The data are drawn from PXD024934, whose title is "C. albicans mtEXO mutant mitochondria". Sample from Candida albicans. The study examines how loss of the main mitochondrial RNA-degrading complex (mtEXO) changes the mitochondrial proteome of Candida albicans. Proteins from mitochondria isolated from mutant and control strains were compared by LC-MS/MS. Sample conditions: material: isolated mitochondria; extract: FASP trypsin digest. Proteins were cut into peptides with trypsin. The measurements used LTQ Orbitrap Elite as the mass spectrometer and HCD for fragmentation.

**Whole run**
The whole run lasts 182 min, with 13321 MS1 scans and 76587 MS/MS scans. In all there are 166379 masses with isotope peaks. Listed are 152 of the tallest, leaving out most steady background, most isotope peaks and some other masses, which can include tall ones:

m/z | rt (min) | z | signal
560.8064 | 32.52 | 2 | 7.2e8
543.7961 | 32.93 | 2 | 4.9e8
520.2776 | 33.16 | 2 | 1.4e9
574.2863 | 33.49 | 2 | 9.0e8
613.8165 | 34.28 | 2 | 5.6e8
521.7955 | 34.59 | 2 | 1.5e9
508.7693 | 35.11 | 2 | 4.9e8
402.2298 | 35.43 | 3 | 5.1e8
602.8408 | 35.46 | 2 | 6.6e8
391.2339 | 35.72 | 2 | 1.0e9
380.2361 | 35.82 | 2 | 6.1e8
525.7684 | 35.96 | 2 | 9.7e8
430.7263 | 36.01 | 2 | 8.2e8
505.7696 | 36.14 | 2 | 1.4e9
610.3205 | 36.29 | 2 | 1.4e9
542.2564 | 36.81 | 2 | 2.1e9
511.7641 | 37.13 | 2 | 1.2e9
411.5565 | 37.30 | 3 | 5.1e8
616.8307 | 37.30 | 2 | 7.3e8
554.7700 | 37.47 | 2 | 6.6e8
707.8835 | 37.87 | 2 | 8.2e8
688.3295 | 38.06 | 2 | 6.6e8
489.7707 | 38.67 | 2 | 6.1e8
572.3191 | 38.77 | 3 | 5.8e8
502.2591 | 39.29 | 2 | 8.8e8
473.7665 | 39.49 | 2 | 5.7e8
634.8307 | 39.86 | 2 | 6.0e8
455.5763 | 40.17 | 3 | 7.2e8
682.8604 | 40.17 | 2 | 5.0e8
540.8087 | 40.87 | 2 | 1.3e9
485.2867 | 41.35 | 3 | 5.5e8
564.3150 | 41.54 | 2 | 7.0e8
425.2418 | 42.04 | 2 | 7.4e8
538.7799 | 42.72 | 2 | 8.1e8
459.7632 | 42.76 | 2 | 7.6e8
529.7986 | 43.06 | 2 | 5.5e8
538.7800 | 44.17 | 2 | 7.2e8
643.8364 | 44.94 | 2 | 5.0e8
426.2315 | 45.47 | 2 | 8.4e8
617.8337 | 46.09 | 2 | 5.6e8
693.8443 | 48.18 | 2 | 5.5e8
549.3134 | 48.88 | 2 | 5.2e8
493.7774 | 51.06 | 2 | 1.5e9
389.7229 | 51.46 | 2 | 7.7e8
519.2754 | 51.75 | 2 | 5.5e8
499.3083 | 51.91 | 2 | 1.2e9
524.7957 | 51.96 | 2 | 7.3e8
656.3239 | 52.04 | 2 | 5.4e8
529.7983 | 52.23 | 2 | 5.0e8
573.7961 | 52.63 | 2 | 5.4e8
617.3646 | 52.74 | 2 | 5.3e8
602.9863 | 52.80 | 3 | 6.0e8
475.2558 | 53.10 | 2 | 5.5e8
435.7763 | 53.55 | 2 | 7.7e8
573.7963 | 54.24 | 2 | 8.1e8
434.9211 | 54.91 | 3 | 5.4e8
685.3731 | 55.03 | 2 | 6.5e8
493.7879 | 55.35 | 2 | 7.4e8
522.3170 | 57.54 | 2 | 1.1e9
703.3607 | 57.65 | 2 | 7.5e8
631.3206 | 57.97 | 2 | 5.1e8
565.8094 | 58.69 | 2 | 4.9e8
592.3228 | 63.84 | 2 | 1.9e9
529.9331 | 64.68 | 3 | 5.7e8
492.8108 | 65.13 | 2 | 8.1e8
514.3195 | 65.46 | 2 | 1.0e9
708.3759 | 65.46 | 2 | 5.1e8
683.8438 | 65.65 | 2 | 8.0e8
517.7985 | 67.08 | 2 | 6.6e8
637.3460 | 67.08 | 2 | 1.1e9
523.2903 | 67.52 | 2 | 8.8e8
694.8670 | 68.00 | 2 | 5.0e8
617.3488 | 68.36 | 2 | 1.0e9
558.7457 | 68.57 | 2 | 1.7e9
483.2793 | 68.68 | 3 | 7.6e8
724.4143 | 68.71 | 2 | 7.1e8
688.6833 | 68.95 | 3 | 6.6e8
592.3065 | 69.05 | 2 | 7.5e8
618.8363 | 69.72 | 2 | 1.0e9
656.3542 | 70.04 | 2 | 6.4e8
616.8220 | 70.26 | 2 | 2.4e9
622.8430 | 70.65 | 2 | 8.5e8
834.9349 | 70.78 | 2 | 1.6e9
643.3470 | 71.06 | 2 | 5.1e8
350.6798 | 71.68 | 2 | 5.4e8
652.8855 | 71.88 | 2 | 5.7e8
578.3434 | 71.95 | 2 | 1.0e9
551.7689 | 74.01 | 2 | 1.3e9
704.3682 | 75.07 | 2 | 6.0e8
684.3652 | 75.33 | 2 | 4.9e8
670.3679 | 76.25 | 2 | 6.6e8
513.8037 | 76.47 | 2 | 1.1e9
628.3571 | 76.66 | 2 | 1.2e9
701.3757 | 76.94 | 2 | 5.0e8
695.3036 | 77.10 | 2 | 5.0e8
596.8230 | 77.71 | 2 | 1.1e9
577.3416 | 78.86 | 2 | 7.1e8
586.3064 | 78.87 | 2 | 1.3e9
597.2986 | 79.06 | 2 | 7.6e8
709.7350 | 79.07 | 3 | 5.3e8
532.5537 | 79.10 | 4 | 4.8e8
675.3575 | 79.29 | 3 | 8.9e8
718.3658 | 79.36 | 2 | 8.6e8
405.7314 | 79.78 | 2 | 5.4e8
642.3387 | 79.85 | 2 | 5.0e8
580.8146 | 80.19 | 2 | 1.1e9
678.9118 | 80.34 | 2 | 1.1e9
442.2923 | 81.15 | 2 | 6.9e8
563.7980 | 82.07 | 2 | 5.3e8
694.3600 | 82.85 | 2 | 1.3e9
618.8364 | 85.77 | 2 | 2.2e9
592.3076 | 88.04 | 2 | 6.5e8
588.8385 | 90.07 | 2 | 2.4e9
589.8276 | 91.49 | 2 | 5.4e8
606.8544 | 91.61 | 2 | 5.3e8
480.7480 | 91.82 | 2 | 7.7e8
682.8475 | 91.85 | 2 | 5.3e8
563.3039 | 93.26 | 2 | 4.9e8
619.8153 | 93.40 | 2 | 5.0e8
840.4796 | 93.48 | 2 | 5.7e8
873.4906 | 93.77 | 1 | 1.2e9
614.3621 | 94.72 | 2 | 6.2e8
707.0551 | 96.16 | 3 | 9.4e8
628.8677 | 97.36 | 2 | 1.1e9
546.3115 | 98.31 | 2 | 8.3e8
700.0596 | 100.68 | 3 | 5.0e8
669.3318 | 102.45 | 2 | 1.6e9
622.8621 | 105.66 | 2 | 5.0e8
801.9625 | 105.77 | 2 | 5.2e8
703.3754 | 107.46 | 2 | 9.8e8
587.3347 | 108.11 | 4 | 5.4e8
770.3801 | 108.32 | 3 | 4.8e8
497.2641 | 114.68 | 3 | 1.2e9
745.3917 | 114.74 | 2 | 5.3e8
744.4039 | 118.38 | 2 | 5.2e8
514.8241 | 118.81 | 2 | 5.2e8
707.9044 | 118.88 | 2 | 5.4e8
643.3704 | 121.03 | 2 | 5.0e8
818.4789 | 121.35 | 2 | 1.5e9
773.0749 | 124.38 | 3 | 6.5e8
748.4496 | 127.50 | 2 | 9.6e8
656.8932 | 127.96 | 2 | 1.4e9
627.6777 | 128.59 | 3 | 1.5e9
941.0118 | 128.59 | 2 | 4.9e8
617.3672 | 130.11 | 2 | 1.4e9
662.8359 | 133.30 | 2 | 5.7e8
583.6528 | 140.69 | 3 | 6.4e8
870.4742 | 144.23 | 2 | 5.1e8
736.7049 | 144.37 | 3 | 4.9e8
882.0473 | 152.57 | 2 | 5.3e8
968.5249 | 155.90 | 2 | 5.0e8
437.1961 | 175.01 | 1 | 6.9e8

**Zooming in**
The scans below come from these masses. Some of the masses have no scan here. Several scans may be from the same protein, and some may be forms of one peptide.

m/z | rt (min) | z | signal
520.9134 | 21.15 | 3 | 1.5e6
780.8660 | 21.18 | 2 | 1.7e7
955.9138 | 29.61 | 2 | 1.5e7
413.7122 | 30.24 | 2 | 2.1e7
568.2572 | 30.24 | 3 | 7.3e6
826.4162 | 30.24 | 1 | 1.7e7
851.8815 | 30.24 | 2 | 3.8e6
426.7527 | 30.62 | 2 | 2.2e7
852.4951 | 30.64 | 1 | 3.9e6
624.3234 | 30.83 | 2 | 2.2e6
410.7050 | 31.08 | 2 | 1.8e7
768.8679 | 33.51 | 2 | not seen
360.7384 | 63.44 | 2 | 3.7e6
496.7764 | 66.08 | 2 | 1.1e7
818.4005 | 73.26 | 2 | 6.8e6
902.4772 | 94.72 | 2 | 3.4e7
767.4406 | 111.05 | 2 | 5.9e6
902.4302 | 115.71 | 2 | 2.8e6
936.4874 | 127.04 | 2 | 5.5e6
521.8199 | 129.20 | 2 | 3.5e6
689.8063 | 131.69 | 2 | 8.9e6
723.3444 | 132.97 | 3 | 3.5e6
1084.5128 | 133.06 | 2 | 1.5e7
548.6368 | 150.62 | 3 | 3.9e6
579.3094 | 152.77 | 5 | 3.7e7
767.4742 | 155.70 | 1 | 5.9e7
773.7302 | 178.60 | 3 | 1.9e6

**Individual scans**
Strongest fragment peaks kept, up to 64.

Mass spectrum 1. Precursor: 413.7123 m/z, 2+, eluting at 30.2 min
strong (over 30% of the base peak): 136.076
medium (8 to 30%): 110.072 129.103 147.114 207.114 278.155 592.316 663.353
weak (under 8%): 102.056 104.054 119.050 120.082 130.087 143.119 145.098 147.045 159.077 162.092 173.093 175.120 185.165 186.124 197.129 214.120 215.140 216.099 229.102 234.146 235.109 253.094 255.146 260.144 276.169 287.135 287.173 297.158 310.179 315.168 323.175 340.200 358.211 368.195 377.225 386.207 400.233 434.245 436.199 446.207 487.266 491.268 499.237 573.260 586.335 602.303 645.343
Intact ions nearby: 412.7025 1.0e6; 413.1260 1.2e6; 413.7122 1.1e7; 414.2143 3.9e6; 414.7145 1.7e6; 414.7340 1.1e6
Assignment: YATGGVMK [confident]
Fragment matches: 147.114 (y1+), 278.155 (y2+), 377.225 (y3+), 434.245 (y4+), 491.268 (y5+), 592.316 (y6+), 663.353 (y7+), 235.109 (b2+), 129.103 (y1-H2O+), 130.087 (y1-NH3+), 260.144 (y2-H2O+), 645.343 (y7-H2O+), 323.175 (y7-H2O++), 207.114 (a2+), 145.098 (internal-AT-CO), 159.077 (internal-TG), 173.093 (internal-AT), 214.120 (internal-GGV), 216.099 (internal-TGG), 287.135 (internal-ATGG), 315.168 (internal-TGGV), 104.054 (M immonium), 136.076 (Y immonium)

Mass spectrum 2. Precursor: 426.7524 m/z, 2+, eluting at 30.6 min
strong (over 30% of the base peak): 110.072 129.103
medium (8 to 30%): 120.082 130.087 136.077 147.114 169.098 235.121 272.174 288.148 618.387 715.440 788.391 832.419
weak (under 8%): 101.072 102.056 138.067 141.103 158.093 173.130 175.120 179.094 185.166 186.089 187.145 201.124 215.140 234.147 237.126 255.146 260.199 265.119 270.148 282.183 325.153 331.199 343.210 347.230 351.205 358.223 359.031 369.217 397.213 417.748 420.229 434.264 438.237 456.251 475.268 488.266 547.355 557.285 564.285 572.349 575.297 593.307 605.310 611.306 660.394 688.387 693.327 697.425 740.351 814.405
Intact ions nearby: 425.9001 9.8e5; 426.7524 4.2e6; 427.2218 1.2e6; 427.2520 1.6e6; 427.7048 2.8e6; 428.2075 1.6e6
Assignment: HPALSSLK [confident]
Fragment matches: 147.114 (y1+), 260.199 (y2+), 347.230 (y3+), 434.264 (y4+), 618.387 (y6+), 715.440 (y7+), 358.223 (y7++), 235.121 (b2+), 593.307 (b6+), 129.103 (y1-H2O+), 130.087 (y1-NH3+), 697.425 (y7-H2O+), 288.148 (b3-H2O+), 488.266 (b5-H2O+), 575.297 (b6-H2O+), 688.387 (b7-H2O+), 417.748 (precursor-H2O++), 141.103 (internal-PA-CO), 169.098 (internal-PA), 173.130 (internal-LS-CO), 201.124 (internal-LS), 282.183 (internal-PAL), 369.217 (internal-PALS), 456.251 (internal-PALSS), 110.072 (H immonium)

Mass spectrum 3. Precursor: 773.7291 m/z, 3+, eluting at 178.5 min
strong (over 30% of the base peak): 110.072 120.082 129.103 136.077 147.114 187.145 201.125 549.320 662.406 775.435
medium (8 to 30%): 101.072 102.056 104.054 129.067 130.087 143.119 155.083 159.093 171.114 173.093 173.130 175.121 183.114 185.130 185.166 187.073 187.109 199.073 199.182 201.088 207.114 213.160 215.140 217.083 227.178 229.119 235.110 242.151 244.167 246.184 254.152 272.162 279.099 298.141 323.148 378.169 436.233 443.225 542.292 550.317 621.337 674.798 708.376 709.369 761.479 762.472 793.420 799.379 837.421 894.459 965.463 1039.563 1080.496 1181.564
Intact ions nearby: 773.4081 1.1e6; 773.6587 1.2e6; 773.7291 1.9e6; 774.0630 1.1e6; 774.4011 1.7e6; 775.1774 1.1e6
Assignment: GAHGIIIVYDVTDQESFNNVK [confident]
Fragment matches: 147.114 (y1+), 246.184 (y2+), 621.337 (y5+), 708.376 (y6+), 837.421 (y7+), 965.463 (y8+), 1080.496 (y9+), 1181.564 (y10+), 129.067 (b2+), 323.148 (b4+), 436.233 (b5+), 549.320 (b6+), 662.406 (b7+), 761.479 (b8+), 1039.563 (b10+), 129.103 (y1-H2O+), 130.087 (y1-NH3+), 101.072 (a2+), 143.119 (internal-GI-CO), 171.114 (internal-GI), 173.130 (internal-VT-CO), 183.114 (internal-VT-H2O), 185.166 (internal-IV-CO), 199.073 (internal-TD-H2O), 199.182 (internal-II-CO), 201.125 (internal-VT), 207.114 (internal-SF-CO), 213.160 (internal-IV), 217.083 (internal-TD), 227.178 (internal-II), 235.110 (internal-SF), 279.099 (internal-YD), 378.169 (internal-VYD), 102.056 (E immonium), 110.072 (H immonium), 120.082 (F immonium), 136.077 (Y immonium)

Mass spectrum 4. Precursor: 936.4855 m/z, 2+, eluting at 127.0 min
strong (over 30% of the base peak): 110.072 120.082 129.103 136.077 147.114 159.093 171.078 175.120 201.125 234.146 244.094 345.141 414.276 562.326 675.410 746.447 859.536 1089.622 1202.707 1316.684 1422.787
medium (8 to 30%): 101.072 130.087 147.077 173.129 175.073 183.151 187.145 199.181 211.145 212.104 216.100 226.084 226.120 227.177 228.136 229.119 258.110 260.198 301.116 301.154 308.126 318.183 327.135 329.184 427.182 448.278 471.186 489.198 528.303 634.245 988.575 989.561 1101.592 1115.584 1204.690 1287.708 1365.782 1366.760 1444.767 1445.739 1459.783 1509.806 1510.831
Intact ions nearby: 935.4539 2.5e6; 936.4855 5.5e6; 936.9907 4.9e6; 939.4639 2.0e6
Assignment: SSSTSGYITELALNTISK [confident]
Fragment matches: 147.114 (y1+), 234.146 (y2+), 448.278 (y4+), 562.326 (y5+), 675.410 (y6+), 746.447 (y7+), 859.536 (y8+), 988.575 (y9+), 1089.622 (y10+), 1202.707 (y11+), 1365.782 (y12+), 1422.787 (y13+), 1509.806 (y14+), 175.073 (b2+), 129.103 (y1-H2O+), 130.087 (y1-NH3+), 244.094 (b3-H2O+), 345.141 (b4-H2O+), 489.198 (b6-H2O+), 147.077 (a2+), 173.129 (internal-IS-CO), 201.125 (internal-IS), 216.100 (internal-NT), 228.136 (internal-LN), 308.126 (internal-SGY), 329.184 (internal-LNT), 136.077 (Y immonium)

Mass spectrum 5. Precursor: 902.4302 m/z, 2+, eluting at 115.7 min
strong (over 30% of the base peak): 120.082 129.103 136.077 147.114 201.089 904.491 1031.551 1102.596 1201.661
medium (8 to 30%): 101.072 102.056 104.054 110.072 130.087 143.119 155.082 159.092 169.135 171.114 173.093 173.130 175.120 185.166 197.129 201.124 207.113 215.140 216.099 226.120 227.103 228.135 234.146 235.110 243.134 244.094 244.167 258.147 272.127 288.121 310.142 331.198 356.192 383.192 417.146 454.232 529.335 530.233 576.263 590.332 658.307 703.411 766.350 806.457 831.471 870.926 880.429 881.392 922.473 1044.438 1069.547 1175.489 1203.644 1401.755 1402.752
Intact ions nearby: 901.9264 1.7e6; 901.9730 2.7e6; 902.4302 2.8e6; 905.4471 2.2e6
Assignment: GVYNGQDFPEWYLSK via the M+1 peak [tentative]
Fragment matches: 147.114 (y1+), 234.146 (y2+), 922.473 (y7+), 1069.547 (y8+), 881.392 (b8+), 130.087 (y1-NH3+), 129.103 (a2+), 101.072 (Q immonium), 102.056 (E immonium), 120.082 (F immonium), 136.077 (Y immonium), 159.092 (W immonium)

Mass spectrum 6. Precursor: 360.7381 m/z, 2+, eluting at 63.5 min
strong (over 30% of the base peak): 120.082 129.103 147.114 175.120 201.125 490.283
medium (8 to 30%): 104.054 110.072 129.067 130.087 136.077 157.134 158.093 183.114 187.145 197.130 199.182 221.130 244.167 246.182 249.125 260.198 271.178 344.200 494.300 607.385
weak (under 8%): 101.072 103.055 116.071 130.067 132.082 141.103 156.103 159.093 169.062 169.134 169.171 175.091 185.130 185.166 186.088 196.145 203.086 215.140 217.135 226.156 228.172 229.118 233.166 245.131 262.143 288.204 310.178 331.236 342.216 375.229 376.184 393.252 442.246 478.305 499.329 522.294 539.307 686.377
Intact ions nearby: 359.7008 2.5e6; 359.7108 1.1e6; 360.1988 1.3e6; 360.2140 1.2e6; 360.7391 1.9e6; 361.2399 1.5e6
Assignment: no reliable match

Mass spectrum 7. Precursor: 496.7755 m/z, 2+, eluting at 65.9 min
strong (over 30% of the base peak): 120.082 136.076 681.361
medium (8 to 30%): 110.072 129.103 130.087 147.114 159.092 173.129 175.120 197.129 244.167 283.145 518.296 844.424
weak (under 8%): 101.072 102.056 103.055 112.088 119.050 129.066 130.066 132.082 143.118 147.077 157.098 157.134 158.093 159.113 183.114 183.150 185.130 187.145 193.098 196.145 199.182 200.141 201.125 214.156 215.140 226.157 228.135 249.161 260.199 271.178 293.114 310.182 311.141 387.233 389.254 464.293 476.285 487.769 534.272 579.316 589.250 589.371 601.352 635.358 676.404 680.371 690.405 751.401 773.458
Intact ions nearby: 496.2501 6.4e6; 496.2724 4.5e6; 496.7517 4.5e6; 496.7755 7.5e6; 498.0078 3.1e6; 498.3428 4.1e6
Assignment: QLATDGFIK [confident]
Fragment matches: 147.114 (y1+), 260.199 (y2+), 464.293 (y4+), 579.316 (y5+), 680.371 (y6+), 751.401 (y7+), 129.103 (y1-H2O+), 130.087 (y1-NH3+), 101.072 (a1+), 214.156 (a2+), 487.769 (precursor-H2O++), 120.082 (F immonium)
Probable second peptide in the scan: FYYETLR, charge 2, m/z 496.25; its peaks: 175.120 (y1+), 311.141 (b2+), 389.254 (y3+), 518.296 (y4+), 681.361 (y5+), 844.424 (y6+)

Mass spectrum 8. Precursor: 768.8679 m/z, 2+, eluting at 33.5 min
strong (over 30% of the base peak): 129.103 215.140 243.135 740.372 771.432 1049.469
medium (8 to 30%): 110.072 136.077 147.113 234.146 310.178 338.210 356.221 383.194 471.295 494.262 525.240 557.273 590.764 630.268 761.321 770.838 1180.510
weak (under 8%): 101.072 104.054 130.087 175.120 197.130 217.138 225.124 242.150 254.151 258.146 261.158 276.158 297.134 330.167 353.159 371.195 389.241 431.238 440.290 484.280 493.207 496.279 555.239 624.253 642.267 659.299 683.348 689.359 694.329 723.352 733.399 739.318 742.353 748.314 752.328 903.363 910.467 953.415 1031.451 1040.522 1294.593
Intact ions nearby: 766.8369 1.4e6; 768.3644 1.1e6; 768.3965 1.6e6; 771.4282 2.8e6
Assignment: EIIMPEEHHGTDK via the M+1 peak [confident]
Fragment matches: 147.113 (y1+), 557.273 (y5+), 694.329 (y6+), 1049.469 (y9+), 525.240 (y9++), 1180.510 (y10+), 590.764 (y10++), 243.135 (b2+), 356.221 (b3+), 129.103 (y1-H2O+), 130.087 (y1-NH3+), 1031.451 (y9-H2O+), 225.124 (b2-H2O+), 338.210 (b3-H2O+), 215.140 (a2+), 493.207 (internal-PEEH), 630.268 (internal-PEEHH), 104.054 (M immonium), 110.072 (H immonium)

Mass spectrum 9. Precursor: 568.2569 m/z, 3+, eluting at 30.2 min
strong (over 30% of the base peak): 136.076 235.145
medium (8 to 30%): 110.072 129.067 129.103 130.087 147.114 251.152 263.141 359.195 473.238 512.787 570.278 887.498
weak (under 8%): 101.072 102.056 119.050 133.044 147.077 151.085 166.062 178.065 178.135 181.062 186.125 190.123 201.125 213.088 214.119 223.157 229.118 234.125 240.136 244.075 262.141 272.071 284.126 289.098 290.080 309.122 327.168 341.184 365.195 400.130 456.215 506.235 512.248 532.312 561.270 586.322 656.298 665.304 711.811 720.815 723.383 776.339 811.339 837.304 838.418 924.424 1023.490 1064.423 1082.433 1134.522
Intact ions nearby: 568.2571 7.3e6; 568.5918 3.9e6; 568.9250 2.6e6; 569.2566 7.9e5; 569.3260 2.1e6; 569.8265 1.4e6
Assignment: YVEC[+57.0215]QGQDHINPDK [confident]
Fragment matches: 147.114 (y1+), 262.141 (y2+), 359.195 (y3+), 473.238 (y4+), 586.322 (y5+), 723.383 (y6+), 838.418 (y7+), 1023.490 (y9+), 512.248 (y9++), 656.298 (y11++), 720.815 (y12++), 263.141 (b2+), 129.103 (y1-H2O+), 130.087 (y1-NH3+), 341.184 (y3-H2O+), 456.215 (y4-NH3+), 1134.522 (y10-NH3+), 711.811 (y12-H2O++), 235.145 (a2+), 201.125 (internal-VE-CO), 213.088 (internal-PD), 223.157 (internal-HI-CO), 229.118 (internal-VE), 251.152 (internal-HI), 272.071 (internal-EC[+57.0215]-H2O), 289.098 (internal-C[+57.0215]Q), 290.080 (internal-EC[+57.0215]), 365.195 (internal-HIN), 101.072 (Q immonium), 102.056 (E immonium), 110.072 (H immonium), 133.044 (C(cam) immonium), 136.076 (Y immonium)

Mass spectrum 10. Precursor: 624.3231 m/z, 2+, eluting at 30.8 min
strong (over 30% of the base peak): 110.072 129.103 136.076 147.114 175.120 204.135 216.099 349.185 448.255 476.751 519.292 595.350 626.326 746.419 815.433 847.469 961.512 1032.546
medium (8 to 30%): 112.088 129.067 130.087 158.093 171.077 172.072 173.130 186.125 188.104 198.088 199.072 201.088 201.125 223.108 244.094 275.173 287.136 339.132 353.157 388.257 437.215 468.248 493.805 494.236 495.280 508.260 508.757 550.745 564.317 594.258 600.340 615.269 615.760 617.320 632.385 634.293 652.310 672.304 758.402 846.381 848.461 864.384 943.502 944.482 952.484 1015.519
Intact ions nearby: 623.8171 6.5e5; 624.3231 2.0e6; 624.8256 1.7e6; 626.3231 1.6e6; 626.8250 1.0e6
Assignment: TNANTNIAVSSR [confident]
Fragment matches: 175.120 (y1+), 349.185 (y3+), 448.255 (y4+), 519.292 (y5+), 746.419 (y7+), 847.469 (y8+), 961.512 (y9+), 1032.546 (y10+), 216.099 (b2+), 287.136 (b3+), 158.093 (y1-NH3+), 943.502 (y9-H2O+), 944.482 (y9-NH3+), 1015.519 (y10-NH3+), 508.260 (y10-NH3++), 198.088 (b2-H2O+), 199.072 (b2-NH3+), 188.104 (a2+), 112.088 (R-NH3 immonium), 508.757 (y10-NH3++ iso1)

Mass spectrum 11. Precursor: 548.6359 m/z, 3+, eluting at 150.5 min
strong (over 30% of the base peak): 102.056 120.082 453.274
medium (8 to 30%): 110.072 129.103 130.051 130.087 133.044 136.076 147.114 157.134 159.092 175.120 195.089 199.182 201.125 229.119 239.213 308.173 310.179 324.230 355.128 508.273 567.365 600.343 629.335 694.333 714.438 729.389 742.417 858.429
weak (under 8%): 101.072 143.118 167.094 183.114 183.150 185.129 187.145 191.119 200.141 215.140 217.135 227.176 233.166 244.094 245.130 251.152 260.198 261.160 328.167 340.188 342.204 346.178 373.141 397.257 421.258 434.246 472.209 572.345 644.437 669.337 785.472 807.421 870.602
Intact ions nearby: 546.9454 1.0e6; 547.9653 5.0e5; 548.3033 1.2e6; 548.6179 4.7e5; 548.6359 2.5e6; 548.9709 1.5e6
Assignment: EDQVITTLIGYVYK via the M+2 peak [fairly confident]
Fragment matches: 147.114 (y1+), 310.179 (y2+), 629.335 (y5+), 742.417 (y6+), 373.141 (b3+), 472.209 (b4+), 129.103 (y1-H2O+), 130.087 (y1-NH3+), 355.128 (b3-H2O+), 102.056 (a1+), 101.072 (Q immonium), 136.076 (Y immonium)

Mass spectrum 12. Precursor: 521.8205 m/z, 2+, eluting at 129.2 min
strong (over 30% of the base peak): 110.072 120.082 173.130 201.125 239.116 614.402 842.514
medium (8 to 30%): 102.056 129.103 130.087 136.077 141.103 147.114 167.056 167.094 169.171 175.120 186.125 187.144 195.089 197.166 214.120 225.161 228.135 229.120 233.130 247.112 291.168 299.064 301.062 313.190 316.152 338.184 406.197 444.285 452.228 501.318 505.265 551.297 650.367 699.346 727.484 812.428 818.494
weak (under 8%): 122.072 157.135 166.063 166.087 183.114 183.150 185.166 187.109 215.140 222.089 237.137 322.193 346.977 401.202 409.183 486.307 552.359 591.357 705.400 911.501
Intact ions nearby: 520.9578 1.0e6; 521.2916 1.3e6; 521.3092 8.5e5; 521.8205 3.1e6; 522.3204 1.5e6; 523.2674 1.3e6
Assignment: SLDILNVLR [confident]
Fragment matches: 175.120 (y1+), 501.318 (y4+), 614.402 (y5+), 727.484 (y6+), 842.514 (y7+), 201.125 (b2+), 316.152 (b3+), 183.114 (b2-H2O+), 173.130 (a2+)
Probable second peptide in the scan: THVNVVVIGHVDSGK, charge 3, m/z 520.96; its peaks: 147.114 (y1+), 239.116 (b2+), 291.168 (y3+), 338.184 (b3+), 406.197 (y4+), 452.228 (b4+), 505.265 (y5+), 551.297 (b5+), 650.367 (b6+), 699.346 (y7+), 812.428 (y8+), 911.501 (y9+)

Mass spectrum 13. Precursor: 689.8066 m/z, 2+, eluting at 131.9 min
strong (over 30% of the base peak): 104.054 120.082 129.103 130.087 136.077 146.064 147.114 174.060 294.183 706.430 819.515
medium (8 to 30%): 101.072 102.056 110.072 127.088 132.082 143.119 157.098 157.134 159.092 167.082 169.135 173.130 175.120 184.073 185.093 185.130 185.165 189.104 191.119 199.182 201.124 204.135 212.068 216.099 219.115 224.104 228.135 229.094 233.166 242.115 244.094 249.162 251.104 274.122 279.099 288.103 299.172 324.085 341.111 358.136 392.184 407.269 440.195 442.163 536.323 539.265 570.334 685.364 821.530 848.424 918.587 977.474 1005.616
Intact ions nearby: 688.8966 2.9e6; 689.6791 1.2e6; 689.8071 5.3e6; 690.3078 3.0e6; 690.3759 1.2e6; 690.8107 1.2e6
Assignment: [+42.0106]-MNNEYDYLFK [confident]
Fragment matches: 147.114 (y1+), 294.183 (y2+), 407.269 (y3+), 570.334 (y4+), 685.364 (y5+), 848.424 (y6+), 977.474 (y7+), 174.060 (b1+), 288.103 (b2+), 129.103 (y1-H2O+), 130.087 (y1-NH3+), 146.064 (a1+), 216.099 (internal-NE-CO), 229.094 (internal-NN), 244.094 (internal-NE), 251.104 (internal-YD-CO), 279.099 (internal-YD), 358.136 (internal-NNE), 392.184 (internal-DYL), 442.163 (internal-YDY), 102.056 (E immonium), 104.054 (M immonium), 120.082 (F immonium), 136.077 (Y immonium)

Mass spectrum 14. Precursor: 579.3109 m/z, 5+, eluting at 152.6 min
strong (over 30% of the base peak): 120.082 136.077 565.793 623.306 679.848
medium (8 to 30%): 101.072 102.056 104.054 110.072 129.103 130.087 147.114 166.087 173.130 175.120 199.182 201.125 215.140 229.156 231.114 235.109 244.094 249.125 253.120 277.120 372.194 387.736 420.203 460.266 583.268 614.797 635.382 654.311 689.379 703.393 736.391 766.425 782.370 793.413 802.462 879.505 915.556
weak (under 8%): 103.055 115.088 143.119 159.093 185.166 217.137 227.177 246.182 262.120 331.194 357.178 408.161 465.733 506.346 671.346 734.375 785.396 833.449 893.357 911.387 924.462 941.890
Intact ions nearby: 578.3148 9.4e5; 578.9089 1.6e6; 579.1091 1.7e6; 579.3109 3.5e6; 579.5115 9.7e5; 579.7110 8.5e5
Assignment: no confident match

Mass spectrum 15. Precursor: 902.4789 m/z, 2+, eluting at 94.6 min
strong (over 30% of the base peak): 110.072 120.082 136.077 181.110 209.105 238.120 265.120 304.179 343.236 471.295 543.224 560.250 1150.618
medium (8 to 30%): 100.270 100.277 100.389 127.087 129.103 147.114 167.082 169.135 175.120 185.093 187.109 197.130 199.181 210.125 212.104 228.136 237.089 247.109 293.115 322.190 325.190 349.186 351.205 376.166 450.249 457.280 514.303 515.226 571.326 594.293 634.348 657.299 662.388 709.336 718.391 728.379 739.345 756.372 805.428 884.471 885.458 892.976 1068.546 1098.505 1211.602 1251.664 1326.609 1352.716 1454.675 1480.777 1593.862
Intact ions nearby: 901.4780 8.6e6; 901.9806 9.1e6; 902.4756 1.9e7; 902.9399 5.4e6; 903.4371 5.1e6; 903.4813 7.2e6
Assignment: unassigned
Several fragments fit a peptide of similar m/z: HALQTTPLYDSLLSSR, charge 2, m/z 901.48; its peaks: 175.120 (y1+), 209.105 (b2+), 322.190 (b3+), 349.186 (y3+), 450.249 (b4+), 1150.618 (y10+), 1251.664 (y11+)

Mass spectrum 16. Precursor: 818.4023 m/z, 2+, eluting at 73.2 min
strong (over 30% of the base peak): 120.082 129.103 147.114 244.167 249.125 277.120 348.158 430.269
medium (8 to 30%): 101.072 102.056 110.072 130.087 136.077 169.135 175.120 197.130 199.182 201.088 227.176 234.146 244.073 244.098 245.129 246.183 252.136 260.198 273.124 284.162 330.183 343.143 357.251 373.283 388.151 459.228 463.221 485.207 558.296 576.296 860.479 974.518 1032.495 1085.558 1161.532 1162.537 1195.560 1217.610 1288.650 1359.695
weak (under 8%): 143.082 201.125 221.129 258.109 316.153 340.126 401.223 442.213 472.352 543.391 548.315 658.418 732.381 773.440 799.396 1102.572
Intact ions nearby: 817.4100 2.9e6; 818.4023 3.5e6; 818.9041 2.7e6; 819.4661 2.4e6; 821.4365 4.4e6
Assignment: FEAADQNSDDAVLLK [confident]
Fragment matches: 147.114 (y1+), 260.198 (y2+), 373.283 (y3+), 472.352 (y4+), 543.391 (y5+), 658.418 (y6+), 773.440 (y7+), 860.479 (y8+), 974.518 (y9+), 1102.572 (y10+), 1217.610 (y11+), 1288.650 (y12+), 1359.695 (y13+), 277.120 (b2+), 348.158 (b3+), 129.103 (y1-H2O+), 130.087 (y1-NH3+), 1085.558 (y10-NH3+), 249.125 (a2+), 143.082 (internal-AA), 199.182 (internal-LL-CO), 201.088 (internal-EA), 227.176 (internal-LL), 258.109 (internal-AAD), 101.072 (Q immonium), 102.056 (E immonium), 120.082 (F immonium)

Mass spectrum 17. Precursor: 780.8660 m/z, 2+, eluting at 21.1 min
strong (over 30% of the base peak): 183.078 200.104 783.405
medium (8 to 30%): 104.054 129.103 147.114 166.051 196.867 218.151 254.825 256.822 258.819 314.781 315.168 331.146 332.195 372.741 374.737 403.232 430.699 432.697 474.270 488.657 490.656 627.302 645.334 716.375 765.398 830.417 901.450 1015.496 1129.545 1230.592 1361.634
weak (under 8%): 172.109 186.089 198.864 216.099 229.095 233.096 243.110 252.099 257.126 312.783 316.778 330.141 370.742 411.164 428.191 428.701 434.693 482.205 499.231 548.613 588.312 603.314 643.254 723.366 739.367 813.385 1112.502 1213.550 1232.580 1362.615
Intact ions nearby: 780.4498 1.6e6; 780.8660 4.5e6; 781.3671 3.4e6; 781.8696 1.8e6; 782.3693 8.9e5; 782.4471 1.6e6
Assignment: AQMTNNANAGNAANAK [confident]
Fragment matches: 147.114 (y1+), 218.151 (y2+), 332.195 (y3+), 403.232 (y4+), 474.270 (y5+), 588.312 (y6+), 645.334 (y7+), 716.375 (y8+), 830.417 (y9+), 901.450 (y10+), 1015.496 (y11+), 1129.545 (y12+), 1230.592 (y13+), 1361.634 (y14+), 200.104 (b2+), 331.146 (b3+), 129.103 (y1-H2O+), 315.168 (y3-NH3+), 813.385 (y9-NH3+), 183.078 (b2-NH3+), 643.254 (b6-NH3+), 172.109 (a2+), 186.089 (internal-NA), 216.099 (internal-TN), 229.095 (internal-NN), 233.096 (internal-MT), 243.110 (internal-NAG), 257.126 (internal-ANA), 330.141 (internal-TNN), 104.054 (M immonium)

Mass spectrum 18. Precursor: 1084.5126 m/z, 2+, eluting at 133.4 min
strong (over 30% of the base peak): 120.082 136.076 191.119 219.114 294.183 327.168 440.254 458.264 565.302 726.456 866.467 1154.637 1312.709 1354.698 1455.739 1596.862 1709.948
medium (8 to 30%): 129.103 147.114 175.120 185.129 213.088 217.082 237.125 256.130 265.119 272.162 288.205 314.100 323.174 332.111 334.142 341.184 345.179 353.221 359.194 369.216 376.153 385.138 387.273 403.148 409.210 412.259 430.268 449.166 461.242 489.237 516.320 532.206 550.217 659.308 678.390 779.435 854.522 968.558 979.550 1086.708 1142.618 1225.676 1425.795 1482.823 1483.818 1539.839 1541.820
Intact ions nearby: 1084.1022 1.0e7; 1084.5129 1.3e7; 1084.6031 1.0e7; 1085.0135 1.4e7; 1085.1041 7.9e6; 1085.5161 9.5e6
Assignment: FADDTYTPDYISTIGVDFK [confident]
Fragment matches: 147.114 (y1+), 294.183 (y2+), 409.210 (y3+), 565.302 (y5+), 678.390 (y6+), 779.435 (y7+), 866.467 (y8+), 979.550 (y9+), 1142.618 (y10+), 1354.698 (y12+), 1455.739 (y13+), 219.114 (b2+), 334.142 (b3+), 449.166 (b4+), 550.217 (b5+), 129.103 (y1-H2O+), 532.206 (b5-H2O+), 191.119 (a2+), 314.100 (internal-DDT-H2O), 332.111 (internal-DDT), 376.153 (internal-PDY), 403.148 (internal-ADDT), 489.237 (internal-PDYI), 120.082 (F immonium), 136.076 (Y immonium)
Probable second peptide in the scan: IASSVIGGGLSAWNQPIEVIR, charge 2, m/z 1084.10; its peaks: 175.120 (y1+), 185.129 (b2+), 272.162 (b3+), 288.205 (y2+), 359.194 (b4+), 387.273 (y3+), 458.264 (b5+), 516.320 (y4+), 726.456 (y6+), 968.558 (y8+), 1154.637 (y9+), 1225.676 (y10+), 1312.709 (y11+), 1425.795 (y12+), 1482.823 (y13+), 1539.839 (y14+), 1596.862 (y15+), 1709.948 (y16+)

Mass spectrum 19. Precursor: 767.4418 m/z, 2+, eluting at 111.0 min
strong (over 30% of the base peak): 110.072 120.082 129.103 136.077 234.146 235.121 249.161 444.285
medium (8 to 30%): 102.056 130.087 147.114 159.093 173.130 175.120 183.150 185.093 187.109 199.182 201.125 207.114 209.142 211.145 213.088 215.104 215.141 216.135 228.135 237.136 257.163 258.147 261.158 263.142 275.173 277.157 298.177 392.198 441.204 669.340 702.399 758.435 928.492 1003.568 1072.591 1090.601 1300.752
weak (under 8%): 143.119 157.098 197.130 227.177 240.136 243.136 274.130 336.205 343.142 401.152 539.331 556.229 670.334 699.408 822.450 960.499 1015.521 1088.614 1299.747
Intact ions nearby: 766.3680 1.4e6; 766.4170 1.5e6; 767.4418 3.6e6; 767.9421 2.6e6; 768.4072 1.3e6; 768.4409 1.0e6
Assignment: HPSLLNLVTDPISK [fairly confident]
Fragment matches: 147.114 (y1+), 234.146 (y2+), 444.285 (y4+), 1299.747 (y12+), 235.121 (b2+), 1090.601 (b10+), 1300.752 (b12+), 129.103 (y1-H2O+), 130.087 (y1-NH3+), 216.135 (y2-H2O+), 1072.591 (b10-H2O+), 758.435 (precursor-H2O++), 298.177 (internal-PSL), 110.072 (H immonium)

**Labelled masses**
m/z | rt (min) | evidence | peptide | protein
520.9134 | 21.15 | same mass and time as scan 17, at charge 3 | AQMTNNANAGNAANAK | YPT1
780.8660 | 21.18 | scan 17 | AQMTNNANAGNAANAK | YPT1
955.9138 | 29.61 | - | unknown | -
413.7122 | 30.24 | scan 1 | YATGGVMK | YPT1
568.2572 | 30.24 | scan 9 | YVEC[+57.0215]QGQDHINPDK | GEA2
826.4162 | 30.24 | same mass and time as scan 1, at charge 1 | YATGGVMK | YPT1
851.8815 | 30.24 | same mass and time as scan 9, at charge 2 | YVEC[+57.0215]QGQDHINPDK | GEA2
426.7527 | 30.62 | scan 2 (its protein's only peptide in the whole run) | HPALSSLK | PNS1 (rests on one peptide)
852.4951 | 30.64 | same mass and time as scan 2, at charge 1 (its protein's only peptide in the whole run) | HPALSSLK | PNS1 (rests on one peptide)
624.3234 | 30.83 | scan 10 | TNANTNIAVSSR | GEA2
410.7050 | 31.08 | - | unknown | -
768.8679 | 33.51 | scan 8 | EIIMPEEHHGTDK via the M+1 peak | GEA2
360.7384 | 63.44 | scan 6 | unknown | -
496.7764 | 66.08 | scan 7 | QLATDGFIK | GEA2
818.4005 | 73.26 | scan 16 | FEAADQNSDDAVLLK | GEA2
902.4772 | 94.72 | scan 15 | unknown | -
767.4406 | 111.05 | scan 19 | HPSLLNLVTDPISK | GEA2
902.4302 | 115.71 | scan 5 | GVYNGQDFPEWYLSK via the M+1 peak (only a guess) | GEA2, if the peptide is right
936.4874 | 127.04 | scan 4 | SSSTSGYITELALNTISK | GEA2
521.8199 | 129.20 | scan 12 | SLDILNVLR | GEA2
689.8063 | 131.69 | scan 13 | [+42.0106]-MNNEYDYLFK | YPT1
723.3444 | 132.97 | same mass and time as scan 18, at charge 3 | FADDTYTPDYISTIGVDFK | YPT1
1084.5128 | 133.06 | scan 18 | FADDTYTPDYISTIGVDFK | YPT1
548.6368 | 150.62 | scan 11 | EDQVITTLIGYVYK via the M+2 peak | GEA2
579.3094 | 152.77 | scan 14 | unknown | -
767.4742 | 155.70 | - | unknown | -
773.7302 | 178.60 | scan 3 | GAHGIIIVYDVTDQESFNNVK | YPT1

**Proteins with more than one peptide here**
- Scans 1, 3, 13, 17 and 18: 5 peptides of Rab family GTPase (YPT1, Q5AI00). These scans cover residues 1-10, 28-46, 80-100, 109-116 and 171-186 of its 207 residues.
- Scans 4, 7, 8, 9, 10, 11, 12, 16 and 19: 9 peptides of Arf family guanine nucleotide exchange factor (GEA2, A0A1D8PJ74). These scans cover residues 112-123, 168-185, 215-229, 466-479, 665-673, 755-768, 843-855, 908-921 and 1109-1117 of its 1127 residues. Scan 5 may belong here too.